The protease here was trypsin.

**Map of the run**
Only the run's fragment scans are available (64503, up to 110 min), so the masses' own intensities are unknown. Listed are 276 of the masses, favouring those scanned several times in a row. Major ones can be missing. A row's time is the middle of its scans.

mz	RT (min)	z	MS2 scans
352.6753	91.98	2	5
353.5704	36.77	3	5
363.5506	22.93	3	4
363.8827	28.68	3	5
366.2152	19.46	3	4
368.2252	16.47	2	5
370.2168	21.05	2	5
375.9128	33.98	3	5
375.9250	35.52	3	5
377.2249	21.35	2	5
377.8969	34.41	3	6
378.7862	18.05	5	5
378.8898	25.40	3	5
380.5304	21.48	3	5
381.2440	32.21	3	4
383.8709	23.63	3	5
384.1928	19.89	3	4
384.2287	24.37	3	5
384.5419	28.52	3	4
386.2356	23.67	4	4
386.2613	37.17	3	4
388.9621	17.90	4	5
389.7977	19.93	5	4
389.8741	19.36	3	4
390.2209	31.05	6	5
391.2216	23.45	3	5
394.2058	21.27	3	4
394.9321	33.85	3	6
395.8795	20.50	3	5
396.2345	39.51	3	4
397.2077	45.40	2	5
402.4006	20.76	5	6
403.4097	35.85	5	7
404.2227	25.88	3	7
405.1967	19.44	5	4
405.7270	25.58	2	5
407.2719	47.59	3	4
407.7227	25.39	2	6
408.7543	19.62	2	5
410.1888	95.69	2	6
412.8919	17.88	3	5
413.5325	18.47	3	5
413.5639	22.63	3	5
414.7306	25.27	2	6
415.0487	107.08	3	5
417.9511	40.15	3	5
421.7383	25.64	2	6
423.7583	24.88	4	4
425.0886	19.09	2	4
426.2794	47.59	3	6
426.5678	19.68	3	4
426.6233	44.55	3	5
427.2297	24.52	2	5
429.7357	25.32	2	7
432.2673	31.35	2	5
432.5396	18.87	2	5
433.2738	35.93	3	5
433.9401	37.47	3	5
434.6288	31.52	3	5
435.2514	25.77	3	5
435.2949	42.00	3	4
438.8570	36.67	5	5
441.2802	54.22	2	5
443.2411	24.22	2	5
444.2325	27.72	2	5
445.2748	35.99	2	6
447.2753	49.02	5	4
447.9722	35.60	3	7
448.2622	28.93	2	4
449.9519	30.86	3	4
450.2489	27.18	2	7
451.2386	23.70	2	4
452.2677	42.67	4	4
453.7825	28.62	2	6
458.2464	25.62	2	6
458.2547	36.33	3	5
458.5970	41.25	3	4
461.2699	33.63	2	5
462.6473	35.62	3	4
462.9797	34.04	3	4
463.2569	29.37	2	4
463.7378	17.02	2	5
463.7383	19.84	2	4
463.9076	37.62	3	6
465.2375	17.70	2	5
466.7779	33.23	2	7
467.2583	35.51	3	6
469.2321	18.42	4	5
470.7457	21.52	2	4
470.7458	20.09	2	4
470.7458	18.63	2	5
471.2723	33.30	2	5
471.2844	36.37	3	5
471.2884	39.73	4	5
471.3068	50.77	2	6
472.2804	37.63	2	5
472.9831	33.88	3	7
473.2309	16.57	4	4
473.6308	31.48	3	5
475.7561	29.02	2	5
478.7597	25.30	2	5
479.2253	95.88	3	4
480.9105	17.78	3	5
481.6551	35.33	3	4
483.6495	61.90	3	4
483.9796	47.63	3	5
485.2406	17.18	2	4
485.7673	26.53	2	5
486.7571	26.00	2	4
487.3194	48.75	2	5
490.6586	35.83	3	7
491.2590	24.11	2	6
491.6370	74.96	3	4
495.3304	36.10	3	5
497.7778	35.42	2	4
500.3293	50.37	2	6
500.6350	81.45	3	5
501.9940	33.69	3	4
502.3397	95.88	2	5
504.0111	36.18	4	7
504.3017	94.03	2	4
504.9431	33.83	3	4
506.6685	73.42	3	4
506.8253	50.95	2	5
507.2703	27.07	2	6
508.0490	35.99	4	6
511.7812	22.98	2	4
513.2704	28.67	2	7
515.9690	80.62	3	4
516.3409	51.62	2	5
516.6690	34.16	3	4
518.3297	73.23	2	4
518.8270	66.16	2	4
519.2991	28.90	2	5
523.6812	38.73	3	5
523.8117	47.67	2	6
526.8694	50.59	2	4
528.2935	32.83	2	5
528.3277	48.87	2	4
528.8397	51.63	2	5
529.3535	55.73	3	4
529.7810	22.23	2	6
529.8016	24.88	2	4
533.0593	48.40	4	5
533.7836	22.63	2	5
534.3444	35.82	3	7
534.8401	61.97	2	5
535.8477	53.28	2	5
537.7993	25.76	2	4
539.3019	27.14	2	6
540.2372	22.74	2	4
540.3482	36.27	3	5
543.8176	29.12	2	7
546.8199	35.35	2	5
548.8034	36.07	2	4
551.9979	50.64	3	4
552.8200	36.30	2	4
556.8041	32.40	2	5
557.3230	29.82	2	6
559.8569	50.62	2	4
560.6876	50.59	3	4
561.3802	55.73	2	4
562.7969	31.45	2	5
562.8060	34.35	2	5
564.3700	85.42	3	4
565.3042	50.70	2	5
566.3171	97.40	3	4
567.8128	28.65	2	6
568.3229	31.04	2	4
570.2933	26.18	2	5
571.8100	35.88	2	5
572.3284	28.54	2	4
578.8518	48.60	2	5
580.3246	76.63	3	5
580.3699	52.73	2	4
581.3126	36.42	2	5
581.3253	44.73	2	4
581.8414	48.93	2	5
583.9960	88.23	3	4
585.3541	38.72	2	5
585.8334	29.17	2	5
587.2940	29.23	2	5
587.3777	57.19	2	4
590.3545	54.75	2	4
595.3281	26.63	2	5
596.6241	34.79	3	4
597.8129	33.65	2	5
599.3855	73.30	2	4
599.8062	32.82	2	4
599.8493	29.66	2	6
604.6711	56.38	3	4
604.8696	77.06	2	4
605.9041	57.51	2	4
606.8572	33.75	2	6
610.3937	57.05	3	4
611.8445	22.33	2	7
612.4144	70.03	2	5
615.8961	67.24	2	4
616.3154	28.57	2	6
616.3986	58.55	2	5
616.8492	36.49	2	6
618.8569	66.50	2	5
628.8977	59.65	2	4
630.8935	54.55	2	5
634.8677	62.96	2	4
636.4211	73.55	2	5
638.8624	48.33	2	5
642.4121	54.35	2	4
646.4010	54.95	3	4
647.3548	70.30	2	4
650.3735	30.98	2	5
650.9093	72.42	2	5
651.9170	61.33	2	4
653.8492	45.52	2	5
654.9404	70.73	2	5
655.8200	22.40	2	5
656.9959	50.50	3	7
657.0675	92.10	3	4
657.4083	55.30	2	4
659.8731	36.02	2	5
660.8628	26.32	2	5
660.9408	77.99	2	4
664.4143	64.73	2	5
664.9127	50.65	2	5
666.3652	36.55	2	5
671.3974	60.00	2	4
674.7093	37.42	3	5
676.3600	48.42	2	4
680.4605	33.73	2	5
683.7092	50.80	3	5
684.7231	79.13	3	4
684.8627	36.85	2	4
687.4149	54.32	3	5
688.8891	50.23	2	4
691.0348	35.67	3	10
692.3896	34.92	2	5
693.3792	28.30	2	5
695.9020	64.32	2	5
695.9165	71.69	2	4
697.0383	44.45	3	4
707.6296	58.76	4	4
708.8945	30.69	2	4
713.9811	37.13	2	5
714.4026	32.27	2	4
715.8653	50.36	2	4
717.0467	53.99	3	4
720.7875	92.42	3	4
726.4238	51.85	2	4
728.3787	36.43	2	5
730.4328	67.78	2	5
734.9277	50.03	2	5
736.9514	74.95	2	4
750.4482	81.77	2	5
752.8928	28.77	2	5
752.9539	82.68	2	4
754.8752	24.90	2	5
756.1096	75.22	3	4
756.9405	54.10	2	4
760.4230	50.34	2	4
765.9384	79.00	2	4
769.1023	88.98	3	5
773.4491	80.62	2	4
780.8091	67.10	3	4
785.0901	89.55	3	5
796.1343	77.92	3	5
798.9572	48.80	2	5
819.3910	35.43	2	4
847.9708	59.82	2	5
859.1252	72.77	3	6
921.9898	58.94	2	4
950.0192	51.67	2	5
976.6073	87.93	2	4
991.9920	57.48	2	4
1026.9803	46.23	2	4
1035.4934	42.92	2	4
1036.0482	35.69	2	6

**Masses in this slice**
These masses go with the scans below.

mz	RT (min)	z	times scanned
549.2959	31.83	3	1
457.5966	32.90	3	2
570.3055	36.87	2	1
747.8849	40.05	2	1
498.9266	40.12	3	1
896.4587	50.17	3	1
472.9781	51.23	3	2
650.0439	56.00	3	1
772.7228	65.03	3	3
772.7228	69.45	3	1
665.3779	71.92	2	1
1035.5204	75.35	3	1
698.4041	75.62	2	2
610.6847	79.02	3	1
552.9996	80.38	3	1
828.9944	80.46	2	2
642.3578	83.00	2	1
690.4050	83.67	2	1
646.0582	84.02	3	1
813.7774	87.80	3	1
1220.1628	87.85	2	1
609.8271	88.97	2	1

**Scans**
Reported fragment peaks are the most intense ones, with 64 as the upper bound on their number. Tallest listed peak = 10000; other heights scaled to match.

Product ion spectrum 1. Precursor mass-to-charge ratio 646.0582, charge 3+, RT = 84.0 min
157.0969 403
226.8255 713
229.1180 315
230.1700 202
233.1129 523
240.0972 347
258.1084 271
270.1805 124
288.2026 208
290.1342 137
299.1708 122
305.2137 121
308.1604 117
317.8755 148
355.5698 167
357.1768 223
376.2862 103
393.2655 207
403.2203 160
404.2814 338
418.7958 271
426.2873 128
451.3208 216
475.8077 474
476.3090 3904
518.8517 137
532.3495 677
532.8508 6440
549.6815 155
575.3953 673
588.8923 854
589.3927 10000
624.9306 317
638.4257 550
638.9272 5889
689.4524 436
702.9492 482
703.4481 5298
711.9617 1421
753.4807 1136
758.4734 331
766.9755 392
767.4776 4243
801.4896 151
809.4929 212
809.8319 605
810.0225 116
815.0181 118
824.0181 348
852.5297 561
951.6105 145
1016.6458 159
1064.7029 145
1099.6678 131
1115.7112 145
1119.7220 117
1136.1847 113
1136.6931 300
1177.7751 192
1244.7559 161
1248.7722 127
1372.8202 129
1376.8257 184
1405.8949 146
Peak labels: y2 +VD at 233.1129, y3 +G at 290.1342, y4 +L at 403.2203, b1 +(+304.21)-V at 404.2814, b2²⁺ +K(+304.21) at 418.7958, b3 +D at 951.6105, b3²⁺ at 476.3090, b4 +I at 1064.7029, b4²⁺ at 532.8508, b5 +I at 1177.7751, b5²⁺ at 589.3927, b6²⁺ +V at 638.9272, b7 +E at 1405.8949, b7²⁺ at 703.4481, b8²⁺ +Q at 767.4776, b9²⁺ +L at 824.0181, b10²⁺ +G at 852.5297, b8-H2O²⁺ at 758.4734, b9-H2O²⁺ at 815.0181, a1 at 376.2862, int GV at 157.0969, int DI at 229.1180, int EQ-H2O at 240.0972, int EQ at 258.1084, int LGV at 270.1805, int QLG at 299.1708, int VEQ at 357.1768, tag ion at 305.2137
Putative peptide: (+304.21)-VK(+304.21)DIIVEQLGVD - 0.99

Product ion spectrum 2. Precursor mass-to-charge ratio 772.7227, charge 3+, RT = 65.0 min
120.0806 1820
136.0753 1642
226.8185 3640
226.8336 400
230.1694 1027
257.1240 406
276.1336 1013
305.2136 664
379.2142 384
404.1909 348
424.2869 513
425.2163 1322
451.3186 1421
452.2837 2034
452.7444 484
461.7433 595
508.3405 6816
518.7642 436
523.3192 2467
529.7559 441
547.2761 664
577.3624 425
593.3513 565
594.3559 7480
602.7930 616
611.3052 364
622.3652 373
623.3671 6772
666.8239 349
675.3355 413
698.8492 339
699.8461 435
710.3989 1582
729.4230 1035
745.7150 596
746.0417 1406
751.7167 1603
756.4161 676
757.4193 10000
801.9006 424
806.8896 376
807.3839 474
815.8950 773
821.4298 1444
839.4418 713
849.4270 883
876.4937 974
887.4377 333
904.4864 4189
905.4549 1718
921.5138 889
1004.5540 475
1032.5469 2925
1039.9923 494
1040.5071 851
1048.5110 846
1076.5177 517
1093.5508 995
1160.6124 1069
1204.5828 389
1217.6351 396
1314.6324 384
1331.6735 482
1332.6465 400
Peak labels: y1 +K(+304.21) at 451.3186, y2 +G at 508.3405, b1 +(+304.21)-F at 452.2837, b2 +A at 523.3192, b3 +A at 594.3559, b4 +Y at 757.4193, b5 +F at 904.4864, b6 +Q at 1032.5469, b7 +Q at 1160.6124, b8 +G at 1217.6351, b9 +N at 1331.6735, y5-NH3 at 821.4298, b9-NH3 at 1314.6324, a1 at 424.2869, a4 at 729.4230, a5 at 876.4937, a6 at 1004.5540, int QQ at 257.1240, int FQ at 276.1336, int FQQ at 404.1909, imm. F at 120.0806, imm. Y at 136.0753, tag ion at 305.2136
Putative peptide: (+304.21)-FAAYFQQGNM(+15.99)ESNGK(+304.21) - 0.99

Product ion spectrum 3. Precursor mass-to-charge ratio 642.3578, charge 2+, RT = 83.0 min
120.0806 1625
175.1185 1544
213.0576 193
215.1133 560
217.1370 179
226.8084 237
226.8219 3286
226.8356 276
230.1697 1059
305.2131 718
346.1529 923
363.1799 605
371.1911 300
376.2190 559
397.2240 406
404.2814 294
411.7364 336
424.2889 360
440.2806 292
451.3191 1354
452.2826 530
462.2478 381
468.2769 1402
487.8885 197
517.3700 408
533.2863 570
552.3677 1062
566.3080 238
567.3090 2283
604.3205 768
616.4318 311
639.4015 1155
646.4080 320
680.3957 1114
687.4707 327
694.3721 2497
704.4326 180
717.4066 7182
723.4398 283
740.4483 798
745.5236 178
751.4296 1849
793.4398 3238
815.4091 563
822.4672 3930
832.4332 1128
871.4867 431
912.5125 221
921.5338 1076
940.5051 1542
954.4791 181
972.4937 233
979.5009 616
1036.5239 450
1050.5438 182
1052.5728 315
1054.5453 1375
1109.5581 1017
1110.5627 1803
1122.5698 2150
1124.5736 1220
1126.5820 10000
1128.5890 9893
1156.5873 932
Peak labels: y1 +R at 175.1185, y3 +MG at 363.1799, y4 +V at 462.2478, y5 +A at 533.2863, y6 +A at 604.3205, y7 +L at 717.4066, y8 +D at 832.4332, b1 +(+304.21)-F at 452.2826, b2 +D at 567.3090, b3 +L at 680.3957, b4 +A at 751.4296, b5 +A at 822.4672, b6 +V at 921.5338, b7 +M at 1052.5728, y2-NH3 at 215.1133, y3-NH3 at 346.1529, y8-NH3 at 815.4091, a1 at 424.2889, a4 at 723.4398, int DLAA at 371.1911, imm. F at 120.0806, tag ion at 305.2131
Putative peptide: (+304.21)-FDLAAVMGR - 0.99

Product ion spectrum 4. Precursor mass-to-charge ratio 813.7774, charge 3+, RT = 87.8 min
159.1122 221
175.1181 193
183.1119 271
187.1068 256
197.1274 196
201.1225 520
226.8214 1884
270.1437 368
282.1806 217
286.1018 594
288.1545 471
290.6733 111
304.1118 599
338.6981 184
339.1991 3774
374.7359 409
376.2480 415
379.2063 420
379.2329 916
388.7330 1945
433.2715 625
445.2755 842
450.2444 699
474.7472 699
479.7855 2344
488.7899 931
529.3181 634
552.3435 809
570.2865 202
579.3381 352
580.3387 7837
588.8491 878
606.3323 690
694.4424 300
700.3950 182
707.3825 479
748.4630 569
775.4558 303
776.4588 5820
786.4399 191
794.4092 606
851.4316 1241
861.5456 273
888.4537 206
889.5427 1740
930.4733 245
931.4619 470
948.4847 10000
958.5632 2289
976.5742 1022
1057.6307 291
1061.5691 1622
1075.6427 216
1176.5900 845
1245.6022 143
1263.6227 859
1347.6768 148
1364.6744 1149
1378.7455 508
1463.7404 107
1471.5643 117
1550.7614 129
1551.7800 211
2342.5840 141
Peak labels: y1 +R at 175.1181, y3 +GF at 379.2063, y4 +A at 450.2444, y6 +GV at 606.3323, y7 +T at 707.3825, y8 +S at 794.4092, y9 +G at 851.4316, y10 +P at 948.4847, y10²⁺ at 474.7472, y11 +L at 1061.5691, y12 +D at 1176.5900, y13 +S at 1263.6227, y14 +T at 1364.6744, y15 +V at 1463.7404, y16 +S at 1550.7614, b1 +(+304.21)-A at 376.2480, b2 +G at 433.2715, b3 +F at 580.3387, b5 +PV at 776.4588, b6 +L at 889.5427, b7 +S at 976.5742, b8 +V at 1075.6427, b11 +TSD at 1378.7455, y10-H2O at 930.4733, y10-NH3 at 931.4619, b7-H2O at 958.5632, b8-H2O at 1057.6307, a3 at 552.3435, a5 at 748.4630, a6 at 861.5456, int SV-CO at 159.1122, int LS-H2O at 183.1119, int SV at 187.1068, int PV at 197.1274, int LS at 201.1225, int SVT-H2O at 270.1437, int TSD-H2O at 286.1018, int SVT at 288.1545, int TSD at 304.1118
Putative peptide: (+304.21)-AGFPVLSVTSDLPGSTGVAGFR - 0.99

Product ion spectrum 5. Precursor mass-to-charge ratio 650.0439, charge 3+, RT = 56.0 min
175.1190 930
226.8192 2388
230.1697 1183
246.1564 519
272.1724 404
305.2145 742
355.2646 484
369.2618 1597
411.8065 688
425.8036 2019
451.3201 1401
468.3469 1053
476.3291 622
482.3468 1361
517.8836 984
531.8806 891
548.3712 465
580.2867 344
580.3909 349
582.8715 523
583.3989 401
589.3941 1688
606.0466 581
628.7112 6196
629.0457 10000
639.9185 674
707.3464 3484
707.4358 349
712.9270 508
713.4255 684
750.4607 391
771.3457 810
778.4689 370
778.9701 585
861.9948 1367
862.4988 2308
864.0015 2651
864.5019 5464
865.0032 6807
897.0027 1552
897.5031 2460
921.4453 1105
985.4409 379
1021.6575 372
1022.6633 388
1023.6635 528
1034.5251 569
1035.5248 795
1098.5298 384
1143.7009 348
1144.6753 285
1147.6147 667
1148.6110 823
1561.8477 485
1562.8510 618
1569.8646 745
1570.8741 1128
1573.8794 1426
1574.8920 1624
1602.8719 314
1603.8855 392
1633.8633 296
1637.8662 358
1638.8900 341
Peak labels: y1 +R at 175.1190, y2 +A at 246.1564, y7 at 771.3457, y9 +VD at 985.4409, y10 +I at 1098.5298, b1²⁺ +(+304.21)-K(+304.21) at 369.2618, b2²⁺ +I at 425.8036, b3²⁺ +I at 482.3468, b4²⁺ +V at 531.8806, b5²⁺ +D at 589.3941, b6²⁺ +T at 639.9185, b9²⁺ +YGG at 778.4689, y7-CH4SO at 707.3464, y9-CH4SO at 921.4453, y10-CH4SO at 1034.5251, y11-CH4SO at 1147.6147, b5-H2O²⁺ at 580.3909, precursor-CH4SO³⁺ at 628.7112, tag ion at 305.2145, precursor-CH4SO³⁺ iso1 at 629.0457, b9²⁺ iso1 at 778.9701, y11-CH4SO iso1 at 1148.6110
Putative peptide: (+304.21)-K(+304.21)IIVDTYGGM(+15.99)AR - 0.99

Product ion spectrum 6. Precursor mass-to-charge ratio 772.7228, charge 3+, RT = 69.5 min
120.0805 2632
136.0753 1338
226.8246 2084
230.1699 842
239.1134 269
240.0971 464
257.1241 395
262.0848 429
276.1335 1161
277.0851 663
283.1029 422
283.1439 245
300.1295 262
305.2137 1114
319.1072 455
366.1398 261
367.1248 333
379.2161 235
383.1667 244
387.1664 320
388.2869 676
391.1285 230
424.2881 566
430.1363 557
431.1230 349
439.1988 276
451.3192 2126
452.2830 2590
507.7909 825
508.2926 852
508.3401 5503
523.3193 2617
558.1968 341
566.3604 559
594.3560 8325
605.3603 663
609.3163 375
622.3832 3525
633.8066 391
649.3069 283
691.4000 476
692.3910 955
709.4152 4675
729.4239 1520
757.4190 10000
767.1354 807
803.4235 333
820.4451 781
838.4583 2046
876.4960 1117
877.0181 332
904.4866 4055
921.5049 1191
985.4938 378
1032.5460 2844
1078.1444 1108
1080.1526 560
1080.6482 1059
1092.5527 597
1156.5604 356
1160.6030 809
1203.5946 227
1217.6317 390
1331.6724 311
Same precursor as scan 2, but 4 min later. Shared peaks include scan 2's b4, b5, b6, b7, b8, b9, y1 and y2.
Peak labels: y1 +K(+304.21) at 451.3192, y2 +G at 508.3401, y3 +N at 622.3832, y4 +S at 709.4152, y5 +E at 838.4583, y6 +M(+15.99) at 985.4938, y8 +GN at 1156.5604, b1 +(+304.21)-F at 452.2830, b2 +A at 523.3193, b3 +A at 594.3560, b4 +Y at 757.4190, b5 +F at 904.4866, b6 +Q at 1032.5460, b7 +Q at 1160.6030, b8 +G at 1217.6317, b9 +N at 1331.6724, y3-NH3 at 605.3603, y4-H2O at 691.4000, y4-NH3 at 692.3910, y5-H2O at 820.4451, y8-CH4SO at 1092.5527, y9-H2O²⁺ at 633.8066, a1 at 424.2881, a3 at 566.3604, a4 at 729.4239, a5 at 876.4960, int QQ at 257.1241, int NM(+15.99) at 262.0848, int FQ at 276.1335, int M(+15.99)E at 277.0851, int QGN at 300.1295, int GNM(+15.99) at 319.1072, int NM(+15.99)E at 391.1285, int YFQ at 439.1988, imm. F at 120.0805, imm. Y at 136.0753, tag ion at 305.2137
Putative peptide: (+304.21)-FAAYFQQGNM(+15.99)ESNGK(+304.21) - 0.99

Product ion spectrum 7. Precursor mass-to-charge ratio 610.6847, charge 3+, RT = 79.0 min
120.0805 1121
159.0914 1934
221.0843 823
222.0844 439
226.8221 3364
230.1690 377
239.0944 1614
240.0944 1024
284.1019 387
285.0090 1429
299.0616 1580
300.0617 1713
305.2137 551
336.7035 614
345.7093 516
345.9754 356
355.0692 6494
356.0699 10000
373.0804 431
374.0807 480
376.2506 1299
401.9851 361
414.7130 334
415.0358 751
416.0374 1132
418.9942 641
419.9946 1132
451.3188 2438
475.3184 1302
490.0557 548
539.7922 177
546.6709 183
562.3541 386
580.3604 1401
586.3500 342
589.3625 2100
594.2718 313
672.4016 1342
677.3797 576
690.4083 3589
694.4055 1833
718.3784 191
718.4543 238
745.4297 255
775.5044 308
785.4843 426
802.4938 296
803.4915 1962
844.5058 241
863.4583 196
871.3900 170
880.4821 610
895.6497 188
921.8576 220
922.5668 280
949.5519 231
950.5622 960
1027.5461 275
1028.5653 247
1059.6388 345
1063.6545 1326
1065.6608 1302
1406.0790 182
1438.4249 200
Peak labels: y1 +K(+304.21) at 451.3188, y2 +E at 580.3604, y3 +N at 694.4055, y4 +W at 880.4821, y5 +F at 1027.5461, b1 +(+304.21)-A at 376.2506, b2 +V at 475.3184, b3 +N at 589.3625, b4 +T at 690.4083, b5 +L at 803.4915, b6 +F at 950.5622, y2-H2O at 562.3541, y3-NH3 at 677.3797, y4-NH3 at 863.4583, b4-H2O at 672.4016, b5-H2O at 785.4843, a6 at 922.5668, imm. F at 120.0805, imm. W at 159.0914, tag ion at 305.2137
Putative peptide: (+304.21)-AVNTLFWNEK(+304.21) - 0.99

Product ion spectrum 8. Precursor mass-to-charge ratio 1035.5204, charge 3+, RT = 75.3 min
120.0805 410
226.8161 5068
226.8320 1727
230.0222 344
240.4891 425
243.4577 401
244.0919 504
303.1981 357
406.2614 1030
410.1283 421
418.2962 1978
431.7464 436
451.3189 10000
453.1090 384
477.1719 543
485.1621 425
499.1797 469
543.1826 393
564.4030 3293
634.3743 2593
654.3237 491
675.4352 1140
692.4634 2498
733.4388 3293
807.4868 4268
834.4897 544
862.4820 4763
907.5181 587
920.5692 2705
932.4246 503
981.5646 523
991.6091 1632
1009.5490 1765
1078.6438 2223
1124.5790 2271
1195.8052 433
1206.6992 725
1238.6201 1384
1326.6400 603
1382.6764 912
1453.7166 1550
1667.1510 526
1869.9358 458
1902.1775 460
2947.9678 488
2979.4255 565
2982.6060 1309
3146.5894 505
Peak labels: y1 +K(+304.21) at 451.3189, y2 +I at 564.4030, y3 +Q at 692.4634, y4 +D at 807.4868, y5 +L at 920.5692, y6 +A at 991.6091, y7 +S at 1078.6438, y8 +Q at 1206.6992, b1 +(+304.21)-I at 418.2962, b3 +SE at 634.3743, b4 +V at 733.4388, b5 +E at 862.4820, b6 +F at 1009.5490, b7 +D at 1124.5790, b8 +N at 1238.6201, b10 +SG at 1382.6764, b11 +A at 1453.7166, y3-NH3 at 675.4352, a5 at 834.4897, int DQ at 244.0919, imm. F at 120.0805
Putative peptide: (+304.21)-ISEVEFDNSGAGDDGTQSALDQIK(+304.21) - 0.99

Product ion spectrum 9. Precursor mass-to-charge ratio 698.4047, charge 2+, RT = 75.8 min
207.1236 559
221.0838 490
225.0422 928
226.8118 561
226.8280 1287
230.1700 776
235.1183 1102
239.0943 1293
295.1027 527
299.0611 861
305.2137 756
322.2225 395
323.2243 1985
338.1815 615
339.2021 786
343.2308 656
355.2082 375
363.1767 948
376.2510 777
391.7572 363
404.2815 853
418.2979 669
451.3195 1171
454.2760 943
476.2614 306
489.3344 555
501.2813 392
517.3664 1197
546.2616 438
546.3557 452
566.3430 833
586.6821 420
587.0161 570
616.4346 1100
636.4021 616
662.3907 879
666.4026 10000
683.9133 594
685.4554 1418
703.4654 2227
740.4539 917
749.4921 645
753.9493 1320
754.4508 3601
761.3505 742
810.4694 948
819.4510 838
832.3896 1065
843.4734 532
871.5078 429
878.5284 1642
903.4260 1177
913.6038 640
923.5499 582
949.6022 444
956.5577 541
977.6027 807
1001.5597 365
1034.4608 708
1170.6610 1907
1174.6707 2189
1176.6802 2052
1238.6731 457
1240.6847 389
Peak labels: b1 +(+304.21)-A at 376.2510, b2 +I at 489.3344, b3 +F at 636.4021, b4 +L at 749.4921, b5 +E at 878.5284, b6 +V at 977.6027, y3-CH4SO at 355.2082, y4-CH4SO at 454.2760, y7-CH4SO at 843.4734, y8-CH4SO at 956.5577, a6 at 949.6022, precursor-CH4SO²⁺ at 666.4026, tag ion at 305.2137
Putative peptide: (+304.21)-AIFLEVPM(+15.99)R - 0.90

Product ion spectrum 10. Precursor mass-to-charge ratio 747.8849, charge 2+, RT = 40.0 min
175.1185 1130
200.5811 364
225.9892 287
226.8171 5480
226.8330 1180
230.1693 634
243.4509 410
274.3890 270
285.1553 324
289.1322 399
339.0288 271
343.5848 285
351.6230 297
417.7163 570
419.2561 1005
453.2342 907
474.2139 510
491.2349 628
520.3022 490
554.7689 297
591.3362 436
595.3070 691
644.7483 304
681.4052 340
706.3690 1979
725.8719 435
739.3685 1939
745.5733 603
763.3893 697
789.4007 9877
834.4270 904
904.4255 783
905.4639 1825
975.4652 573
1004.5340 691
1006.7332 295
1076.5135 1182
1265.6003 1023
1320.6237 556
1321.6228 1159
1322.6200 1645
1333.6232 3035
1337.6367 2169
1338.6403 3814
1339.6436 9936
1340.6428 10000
Peak labels: y1 +R at 175.1185, y4 +NAM at 491.2349, y8 at 789.4007, y9 +D at 904.4255, y10 +A at 975.4652, y11 +T at 1076.5135, b1 +(+304.21)-N at 419.2561, b2 +T at 520.3022, b3 +A at 591.3362, b4 +D at 706.3690, b5 +G at 763.3893, b6 +A at 834.4270, b7 +A at 905.4639, b8 +V at 1004.5340, y2-NH3 at 289.1322, y4-NH3 at 474.2139, precursor-NH3²⁺ at 739.3685, int AVN at 285.1553
Putative peptide: (+304.21)-NTADGAAVNAMR - 0.99

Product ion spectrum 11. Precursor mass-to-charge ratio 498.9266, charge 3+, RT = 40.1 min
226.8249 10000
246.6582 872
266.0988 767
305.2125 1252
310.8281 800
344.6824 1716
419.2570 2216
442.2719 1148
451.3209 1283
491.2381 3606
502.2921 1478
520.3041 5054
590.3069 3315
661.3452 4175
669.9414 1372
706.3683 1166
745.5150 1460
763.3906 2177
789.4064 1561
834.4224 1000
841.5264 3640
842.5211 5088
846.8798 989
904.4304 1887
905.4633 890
The same neutral mass as scan 10, at another charge and at about the same time. The peaks in common include scan 10's b2, b4, b5, b6, b7, y4, y8 and y9.
Peak labels: y4 at 491.2381, y5 +V at 590.3069, y6 +A at 661.3452, y8 +GA at 789.4064, y9 +D at 904.4304, b1 +(+304.21)-N at 419.2570, b2 +T at 520.3041, b4 +AD at 706.3683, b5 +G at 763.3906, b6 +A at 834.4224, b7 +A at 905.4633, b2-H2O at 502.2921, tag ion at 305.2125
Putative peptide: (+304.21)-NTADGAAVNAMR - 0.99

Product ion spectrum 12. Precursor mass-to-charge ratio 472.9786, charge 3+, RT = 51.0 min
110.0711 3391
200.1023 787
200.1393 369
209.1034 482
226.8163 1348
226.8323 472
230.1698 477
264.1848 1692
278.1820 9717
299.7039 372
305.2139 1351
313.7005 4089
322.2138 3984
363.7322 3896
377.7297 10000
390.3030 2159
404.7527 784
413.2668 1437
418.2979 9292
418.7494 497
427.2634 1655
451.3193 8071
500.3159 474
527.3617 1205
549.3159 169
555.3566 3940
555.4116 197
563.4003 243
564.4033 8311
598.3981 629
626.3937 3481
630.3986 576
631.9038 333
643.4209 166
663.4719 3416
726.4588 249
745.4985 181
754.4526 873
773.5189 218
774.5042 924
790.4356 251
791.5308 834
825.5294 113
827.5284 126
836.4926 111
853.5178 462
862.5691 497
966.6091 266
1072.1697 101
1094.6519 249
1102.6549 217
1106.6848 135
Peak labels: y1 +K(+304.21) at 451.3193, y2 +L at 564.4033, y3 +V at 663.4719, y4 +Q at 791.5308, y5 +A at 862.5691, y6²⁺ +H at 500.3159, b1 +(+304.21)-I at 418.2979, b2 +H at 555.3566, b2²⁺ at 278.1820, b3 +A at 626.3937, b3²⁺ at 313.7005, b4 +Q at 754.4526, b4²⁺ at 377.7297, b5 +V at 853.5178, b5²⁺ at 427.2634, b6 +L at 966.6091, y4-H2O at 773.5189, y4-NH3 at 774.5042, b5-NH3 at 836.4926, b5-NH3²⁺ at 418.7494, a1 at 390.3030, a2 at 527.3617, a3 at 598.3981, a4 at 726.4588, a5 at 825.5294, int AQ at 200.1023, int HA at 209.1034, imm. H at 110.0711, tag ion at 305.2139
Putative peptide: (+304.21)-IHAQVLK(+304.21) - 0.99

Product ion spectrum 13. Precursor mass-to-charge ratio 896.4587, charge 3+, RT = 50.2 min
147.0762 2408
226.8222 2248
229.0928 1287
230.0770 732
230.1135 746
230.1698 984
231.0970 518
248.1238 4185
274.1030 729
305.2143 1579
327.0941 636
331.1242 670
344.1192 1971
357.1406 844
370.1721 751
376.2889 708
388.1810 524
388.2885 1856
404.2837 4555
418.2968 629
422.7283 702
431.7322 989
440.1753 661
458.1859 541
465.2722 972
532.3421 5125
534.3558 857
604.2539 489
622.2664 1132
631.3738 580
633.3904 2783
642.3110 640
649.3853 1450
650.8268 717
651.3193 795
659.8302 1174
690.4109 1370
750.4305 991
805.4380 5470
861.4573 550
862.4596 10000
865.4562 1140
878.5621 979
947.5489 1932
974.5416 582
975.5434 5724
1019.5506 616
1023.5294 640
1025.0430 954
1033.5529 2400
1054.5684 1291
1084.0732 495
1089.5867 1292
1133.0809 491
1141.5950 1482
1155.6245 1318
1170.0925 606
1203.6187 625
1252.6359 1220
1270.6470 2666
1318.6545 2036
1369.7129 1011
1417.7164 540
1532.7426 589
Peak labels: y1 +Q at 147.0762, y2 +T at 248.1238, y6 at 622.2664, y7 +K(+304.21) at 1054.5684, y8 +T at 1155.6245, y9 +D at 1270.6470, y10 +V at 1369.7129, b1 +(+304.21)-V at 404.2837, b2 +Q at 532.3421, b3 +T at 633.3904, b4 +G at 690.4109, b5 +D at 805.4380, b6 +G at 862.4596, b7 +I at 975.5434, b8 +N at 1089.5867, b9 +N at 1203.6187, b10 +D at 1318.6545, b11 +V at 1417.7164, b12 +D at 1532.7426, b14²⁺ +TK(+304.21) at 1033.5529, b15²⁺ +T at 1084.0732, b16²⁺ +D at 1141.5950, b17²⁺ +G at 1170.0925, y2-H2O at 230.1135, y2-NH3 at 231.0970, y4-H2O at 388.1810, y6-H2O at 604.2539, y9-H2O at 1252.6359, b14-NH3²⁺ at 1025.0430, b16-NH3²⁺ at 1133.0809, a1 at 376.2889, a7 at 947.5489, int NN at 229.0928, int ND at 230.0770, int TGD at 274.1030, int TGDG at 331.1242, int NND at 344.1192, int TK(+304.21) at 534.3558, int DTK(+304.21)-H2O at 631.3738, int DTK(+304.21) at 649.3853, int DTK(+304.21)T at 750.4305, tag ion at 305.2143
Putative peptide: (+304.21)-VQTGDGINNDVDTK(+304.21)TDGTTQ - 0.99

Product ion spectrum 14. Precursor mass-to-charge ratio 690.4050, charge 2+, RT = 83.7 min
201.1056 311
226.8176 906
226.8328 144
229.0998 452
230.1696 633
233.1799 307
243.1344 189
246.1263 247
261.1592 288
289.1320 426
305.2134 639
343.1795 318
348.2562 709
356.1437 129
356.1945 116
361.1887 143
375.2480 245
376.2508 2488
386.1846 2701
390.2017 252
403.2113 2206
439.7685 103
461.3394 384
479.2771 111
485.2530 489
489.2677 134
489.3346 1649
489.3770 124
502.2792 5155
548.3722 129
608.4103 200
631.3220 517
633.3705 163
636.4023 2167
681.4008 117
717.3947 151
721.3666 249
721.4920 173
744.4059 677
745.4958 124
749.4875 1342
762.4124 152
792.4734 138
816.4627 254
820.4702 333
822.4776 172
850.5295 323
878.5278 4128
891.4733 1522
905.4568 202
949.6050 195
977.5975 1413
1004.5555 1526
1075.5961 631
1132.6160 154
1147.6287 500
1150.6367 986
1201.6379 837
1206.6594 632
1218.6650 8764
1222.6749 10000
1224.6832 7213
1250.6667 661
Against scan 9, the neutral mass is about 16.00 Da lighter. Shared peaks include that scan's b1, b2, b3, b4, b5 and b6.
Peak labels: y3 +PMR at 403.2113, y4 +V at 502.2792, y5 +E at 631.3220, y6 +L at 744.4059, y7 +F at 891.4733, y8 +I at 1004.5555, b1 +(+304.21)-A at 376.2508, b2 +I at 489.3346, b3 +F at 636.4023, b4 +L at 749.4875, b5 +E at 878.5278, b6 +V at 977.5975, y2-NH3 at 289.1320, y3-NH3 at 386.1846, y4-NH3 at 485.2530, a1 at 348.2562, a2 at 461.3394, a3 at 608.4103, a4 at 721.4920, a5 at 850.5295, a6 at 949.6050, precursor-H2O²⁺ at 681.4008, int PM-CO at 201.1056, int PM at 229.0998, int LE at 243.1344, int IF at 261.1592, int FLE at 390.2017, int FLEV at 489.2677, tag ion at 305.2134
Putative peptide: (+304.21)-AIFLEVPMR - 0.99

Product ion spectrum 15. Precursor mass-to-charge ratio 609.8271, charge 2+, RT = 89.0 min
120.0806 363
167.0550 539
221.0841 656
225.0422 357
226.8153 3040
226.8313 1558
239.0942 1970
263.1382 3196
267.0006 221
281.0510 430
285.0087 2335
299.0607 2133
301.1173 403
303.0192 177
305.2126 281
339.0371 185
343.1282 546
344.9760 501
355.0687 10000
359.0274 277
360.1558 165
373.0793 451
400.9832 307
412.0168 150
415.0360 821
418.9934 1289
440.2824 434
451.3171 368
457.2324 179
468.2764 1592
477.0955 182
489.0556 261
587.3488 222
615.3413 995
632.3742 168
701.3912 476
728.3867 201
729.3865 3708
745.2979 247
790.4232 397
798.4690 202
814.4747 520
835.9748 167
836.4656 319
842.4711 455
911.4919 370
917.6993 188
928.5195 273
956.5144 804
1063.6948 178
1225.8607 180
Peak labels: y2 +PF at 263.1382, b1 +(+304.21)-Y at 468.2764, b2 +F at 615.3413, b3 +N at 729.3865, b4 +I at 842.4711, b5 +N at 956.5144, y3-NH3 at 360.1558, a1 at 440.2824, a2 at 587.3488, a3 at 701.3912, a4 at 814.4747, a5 at 928.5195, imm. F at 120.0806, tag ion at 305.2126
Putative peptide: (+304.21)-YFNINPF - 0.95

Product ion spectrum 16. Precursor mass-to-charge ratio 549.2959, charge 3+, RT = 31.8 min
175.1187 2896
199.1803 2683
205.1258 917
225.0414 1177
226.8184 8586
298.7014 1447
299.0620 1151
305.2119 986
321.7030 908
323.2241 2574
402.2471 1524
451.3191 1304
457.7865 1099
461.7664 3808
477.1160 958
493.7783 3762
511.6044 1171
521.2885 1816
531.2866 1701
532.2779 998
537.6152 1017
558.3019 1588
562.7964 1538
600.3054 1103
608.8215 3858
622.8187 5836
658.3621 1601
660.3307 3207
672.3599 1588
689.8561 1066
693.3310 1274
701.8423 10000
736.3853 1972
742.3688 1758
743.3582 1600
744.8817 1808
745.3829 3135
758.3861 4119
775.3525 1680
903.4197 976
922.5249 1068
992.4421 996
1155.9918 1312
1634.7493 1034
Peak labels: y1 +R at 175.1187, y3 +VQ at 402.2471, y4 +E at 531.2866, y5 +E at 660.3307, y6 +D at 775.3525, y7 +Q at 903.4197, y12³⁺ at 511.6044, b5²⁺ at 298.7014, b8²⁺ +FQD at 493.7783, b9²⁺ +E at 558.3019, b10²⁺ +E at 622.8187, b11²⁺ +V at 672.3599, b12²⁺ +Q at 736.3853, y11-NH3²⁺ at 701.8423, y12-NH3²⁺ at 758.3861, a2 at 199.1803
Putative peptide: LIGRRFQDEEVQR - 0.99

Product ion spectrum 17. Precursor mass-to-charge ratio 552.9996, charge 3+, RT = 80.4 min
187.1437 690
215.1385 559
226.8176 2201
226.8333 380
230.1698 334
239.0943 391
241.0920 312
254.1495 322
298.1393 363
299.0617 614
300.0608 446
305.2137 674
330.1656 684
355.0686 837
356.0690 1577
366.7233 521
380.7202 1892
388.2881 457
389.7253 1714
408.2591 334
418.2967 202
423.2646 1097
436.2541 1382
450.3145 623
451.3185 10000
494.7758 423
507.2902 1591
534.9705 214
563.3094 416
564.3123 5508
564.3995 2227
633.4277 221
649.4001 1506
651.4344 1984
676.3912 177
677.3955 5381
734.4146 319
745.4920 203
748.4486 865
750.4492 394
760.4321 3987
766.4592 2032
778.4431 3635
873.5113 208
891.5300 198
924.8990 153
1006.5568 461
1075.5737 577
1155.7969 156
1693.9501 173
Peak labels: y1 +K(+304.21) at 451.3185, y2 +L at 564.3995, y3 +S at 651.4344, y4 +D at 766.4592, b1 +(+304.21)-M at 436.2541, b2 +A at 507.2902, b3 +G at 564.3123, b4 +L at 677.3955, b5 +T at 778.4431, b6 +L at 891.5300, b7 +D at 1006.5568, y3-H2O at 633.4277, y4-H2O at 748.4486, b5-H2O at 760.4321, b6-H2O at 873.5113, b8-H2O at 1075.5737, a1 at 408.2591, a4 at 649.4001, a5 at 750.4492, int LT-CO at 187.1437, int LT at 215.1385, int TLD at 330.1656, tag ion at 305.2137
Putative peptide: (+304.21)-MAGLTLDSLK(+304.21) - 0.99

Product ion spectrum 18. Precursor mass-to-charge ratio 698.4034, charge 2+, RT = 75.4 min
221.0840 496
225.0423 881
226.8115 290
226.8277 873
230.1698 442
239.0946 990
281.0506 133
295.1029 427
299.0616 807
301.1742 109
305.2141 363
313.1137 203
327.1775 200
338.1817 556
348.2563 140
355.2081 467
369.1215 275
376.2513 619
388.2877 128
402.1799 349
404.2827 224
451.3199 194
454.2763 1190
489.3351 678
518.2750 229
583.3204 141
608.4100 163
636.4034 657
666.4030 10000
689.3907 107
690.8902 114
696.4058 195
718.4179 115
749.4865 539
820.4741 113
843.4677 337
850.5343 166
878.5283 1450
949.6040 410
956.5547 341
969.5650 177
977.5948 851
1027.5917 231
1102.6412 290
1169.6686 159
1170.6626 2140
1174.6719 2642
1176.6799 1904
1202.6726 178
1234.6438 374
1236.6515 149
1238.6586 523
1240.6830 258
The same precursor as scan 9 and at about the same time. Recurring here: that scan's b1, b2, b3, b4, b5 and b6.
Peak labels: y4 at 518.2750, b1 +(+304.21)-A at 376.2513, b2 +I at 489.3351, b3 +F at 636.4034, b4 +L at 749.4865, b5 +E at 878.5283, b6 +V at 977.5948, y3-CH4SO at 355.2081, y3-NH3 at 402.1799, y4-CH4SO at 454.2763, y5-CH4SO at 583.3204, y6-CH4SO at 696.4058, y7-CH4SO at 843.4677, y8-CH4SO at 956.5547, a1 at 348.2563, a3 at 608.4100, a5 at 850.5343, a6 at 949.6040, precursor-CH4SO²⁺ at 666.4030, precursor-H2O²⁺ at 689.3907, tag ion at 305.2141
Putative peptide: (+304.21)-AIFLEVPM(+15.99)R - 0.99

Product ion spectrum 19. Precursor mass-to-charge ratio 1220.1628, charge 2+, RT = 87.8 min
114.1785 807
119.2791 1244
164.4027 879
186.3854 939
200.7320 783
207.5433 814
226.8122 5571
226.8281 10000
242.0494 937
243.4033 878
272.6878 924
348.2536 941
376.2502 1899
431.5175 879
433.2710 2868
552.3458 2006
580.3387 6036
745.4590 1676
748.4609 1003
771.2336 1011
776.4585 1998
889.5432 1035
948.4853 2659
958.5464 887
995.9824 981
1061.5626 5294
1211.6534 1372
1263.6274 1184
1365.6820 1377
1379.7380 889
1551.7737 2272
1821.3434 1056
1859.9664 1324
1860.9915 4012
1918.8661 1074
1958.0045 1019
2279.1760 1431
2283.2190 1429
Same neutral mass as scan 4, in a different charge state and at about the same time. The peaks in common include scan 4's b1, b2, b3, b5, b6, y10, y11 and y13.
Peak labels: y10 at 948.4853, y11 +L at 1061.5626, y13 +SD at 1263.6274, y19 at 1859.9664, b1 +(+304.21)-A at 376.2502, b2 +G at 433.2710, b3 +F at 580.3387, b5 +PV at 776.4585, b6 +L at 889.5432, a1 at 348.2536, a3 at 552.3458, a5 at 748.4609, precursor-NH3²⁺ at 1211.6534
Putative peptide: (+304.21)-AGFPVLSVTSDLPGSTGVAGFR - 0.90

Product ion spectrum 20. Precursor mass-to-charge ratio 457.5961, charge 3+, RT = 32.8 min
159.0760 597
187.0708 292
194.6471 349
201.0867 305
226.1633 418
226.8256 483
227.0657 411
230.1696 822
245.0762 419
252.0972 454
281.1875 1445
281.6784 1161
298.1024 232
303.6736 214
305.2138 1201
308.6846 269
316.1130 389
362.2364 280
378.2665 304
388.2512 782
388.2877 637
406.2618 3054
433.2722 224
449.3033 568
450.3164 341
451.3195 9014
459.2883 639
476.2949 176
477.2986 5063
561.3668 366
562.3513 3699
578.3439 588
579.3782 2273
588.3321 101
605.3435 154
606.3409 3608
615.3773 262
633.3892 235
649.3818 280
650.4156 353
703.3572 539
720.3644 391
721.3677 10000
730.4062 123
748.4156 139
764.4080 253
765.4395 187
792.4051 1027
Peak labels: y1 +K(+304.21) at 451.3195, y1²⁺ at 226.1633, y2 +Q at 579.3782, y3 +A at 650.4156, y4 +D at 765.4395, b1 +(+304.21)-T at 406.2618, b2 +A at 477.2986, b3 +E at 606.3409, b4 +D at 721.3677, b5 +A at 792.4051, y2-H2O at 561.3668, y2-NH3 at 562.3513, y2-NH3²⁺ at 281.6784, y3-NH3 at 633.3892, y4-NH3 at 748.4156, b2-H2O at 459.2883, b3-H2O at 588.3321, b4-H2O at 703.3572, a1 at 378.2665, a2 at 449.3033, a3 at 578.3439, a5 at 764.4080, int DA-CO at 159.0760, int DA at 187.0708, int AE at 201.0867, int ED-H2O at 227.0657, int ED at 245.0762, int AED-H2O at 298.1024, int AED at 316.1130, tag ion at 305.2138
Putative peptide: (+304.21)-TAEDAQK(+304.21) - 0.99

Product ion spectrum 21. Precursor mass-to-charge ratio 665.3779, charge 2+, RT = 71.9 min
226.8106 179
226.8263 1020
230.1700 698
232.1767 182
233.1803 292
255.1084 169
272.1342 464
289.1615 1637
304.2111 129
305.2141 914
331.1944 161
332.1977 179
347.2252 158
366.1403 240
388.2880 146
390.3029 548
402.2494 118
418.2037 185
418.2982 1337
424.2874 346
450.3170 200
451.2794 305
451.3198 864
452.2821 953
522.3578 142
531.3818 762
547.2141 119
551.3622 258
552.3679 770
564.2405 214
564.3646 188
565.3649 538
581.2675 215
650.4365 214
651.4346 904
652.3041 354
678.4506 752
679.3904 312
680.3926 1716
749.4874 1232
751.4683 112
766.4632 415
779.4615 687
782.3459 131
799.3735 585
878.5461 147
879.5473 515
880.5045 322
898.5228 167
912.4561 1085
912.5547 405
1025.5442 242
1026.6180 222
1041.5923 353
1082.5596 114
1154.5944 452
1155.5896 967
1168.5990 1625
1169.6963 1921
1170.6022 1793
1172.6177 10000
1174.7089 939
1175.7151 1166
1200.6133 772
Peak labels: y2 +NR at 289.1615, y3 +E at 418.2037, y4 +Y at 581.2675, y5 +A at 652.3041, y6 +F at 799.3735, y7 +I at 912.4561, b1 +(+304.21)-I at 418.2982, b2 +I at 531.3818, b3 +F at 678.4506, b4 +A at 749.4874, b5 +Y at 912.5547, b6 +E at 1041.5923, y2-NH3 at 272.1342, y4-NH3 at 564.2405, y6-NH3 at 782.3459, a1 at 390.3029, int IFA at 332.1977, tag ion at 305.2141
Putative peptide: (+304.21)-IIFAYENR - 0.99

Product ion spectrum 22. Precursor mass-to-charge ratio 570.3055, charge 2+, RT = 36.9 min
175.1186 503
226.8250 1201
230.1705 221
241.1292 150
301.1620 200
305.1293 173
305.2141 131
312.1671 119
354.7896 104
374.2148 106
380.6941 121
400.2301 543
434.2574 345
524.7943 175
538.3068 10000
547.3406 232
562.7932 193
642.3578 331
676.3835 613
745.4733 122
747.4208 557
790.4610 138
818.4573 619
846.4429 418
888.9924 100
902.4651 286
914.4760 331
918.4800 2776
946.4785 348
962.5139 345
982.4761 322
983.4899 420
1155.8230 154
Peak labels: y1 +R at 175.1186, b1 +(+304.21)-E at 434.2574, b2 +L at 547.3406, b3 +E at 676.3835, b4 +A at 747.4208, b5 +A at 818.4573, y2-NH3 at 305.1293, y4-CH4SO at 400.2301, y6-CH4SO at 642.3578, a5 at 790.4610, precursor-CH4SO²⁺ at 538.3068, tag ion at 305.2141
Putative peptide: (+304.21)-ELEAAM(+15.99)R - 0.90

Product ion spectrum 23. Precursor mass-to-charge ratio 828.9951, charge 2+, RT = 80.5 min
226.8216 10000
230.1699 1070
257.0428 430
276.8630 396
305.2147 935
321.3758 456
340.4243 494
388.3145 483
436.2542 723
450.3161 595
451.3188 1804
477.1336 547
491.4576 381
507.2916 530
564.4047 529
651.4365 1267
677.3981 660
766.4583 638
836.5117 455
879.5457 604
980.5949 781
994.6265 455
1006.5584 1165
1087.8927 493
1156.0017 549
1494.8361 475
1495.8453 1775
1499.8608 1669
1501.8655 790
The same neutral mass as scan 17, in a different charge state and at about the same time. Recurring here: scan 17's b1, b2, b4, b7, y1, y2, y3 and y4.
Peak labels: y1 +K(+304.21) at 451.3188, y2 +L at 564.4047, y3 +S at 651.4365, y4 +D at 766.4583, y5 +L at 879.5457, y6 +T at 980.5949, b1 +(+304.21)-M at 436.2542, b2 +A at 507.2916, b4 +GL at 677.3981, b7 +TLD at 1006.5584, tag ion at 305.2147
Putative peptide: (+304.21)-MAGLTLDSLK(+304.21) - 0.99

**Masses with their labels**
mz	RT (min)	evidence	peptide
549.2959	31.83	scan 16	LIGRRFQDEEVQR
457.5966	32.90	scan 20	(+304.21)-TAEDAQK(+304.21)
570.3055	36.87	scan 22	(+304.21)-ELEAAM(+15.99)R
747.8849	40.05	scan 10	(+304.21)-NTADGAAVNAMR
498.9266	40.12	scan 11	(+304.21)-NTADGAAVNAMR
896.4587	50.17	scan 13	(+304.21)-VQTGDGINNDVDTK(+304.21)TDGTTQ
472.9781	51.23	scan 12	(+304.21)-IHAQVLK(+304.21)
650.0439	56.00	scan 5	(+304.21)-K(+304.21)IIVDTYGGM(+15.99)AR
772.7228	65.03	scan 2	(+304.21)-FAAYFQQGNM(+15.99)ESNGK(+304.21)
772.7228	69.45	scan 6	(+304.21)-FAAYFQQGNM(+15.99)ESNGK(+304.21)
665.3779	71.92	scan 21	(+304.21)-IIFAYENR
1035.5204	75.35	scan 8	(+304.21)-ISEVEFDNSGAGDDGTQSALDQIK(+304.21)
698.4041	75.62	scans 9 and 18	(+304.21)-AIFLEVPM(+15.99)R
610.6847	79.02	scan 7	(+304.21)-AVNTLFWNEK(+304.21)
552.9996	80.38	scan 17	(+304.21)-MAGLTLDSLK(+304.21)
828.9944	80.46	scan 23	(+304.21)-MAGLTLDSLK(+304.21)
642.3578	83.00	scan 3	(+304.21)-FDLAAVMGR
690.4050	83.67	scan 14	(+304.21)-AIFLEVPMR
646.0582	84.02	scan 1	(+304.21)-VK(+304.21)DIIVEQLGVD
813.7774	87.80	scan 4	(+304.21)-AGFPVLSVTSDLPGSTGVAGFR
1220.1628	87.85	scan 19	(+304.21)-AGFPVLSVTSDLPGSTGVAGFR
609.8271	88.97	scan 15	(+304.21)-YFNINPF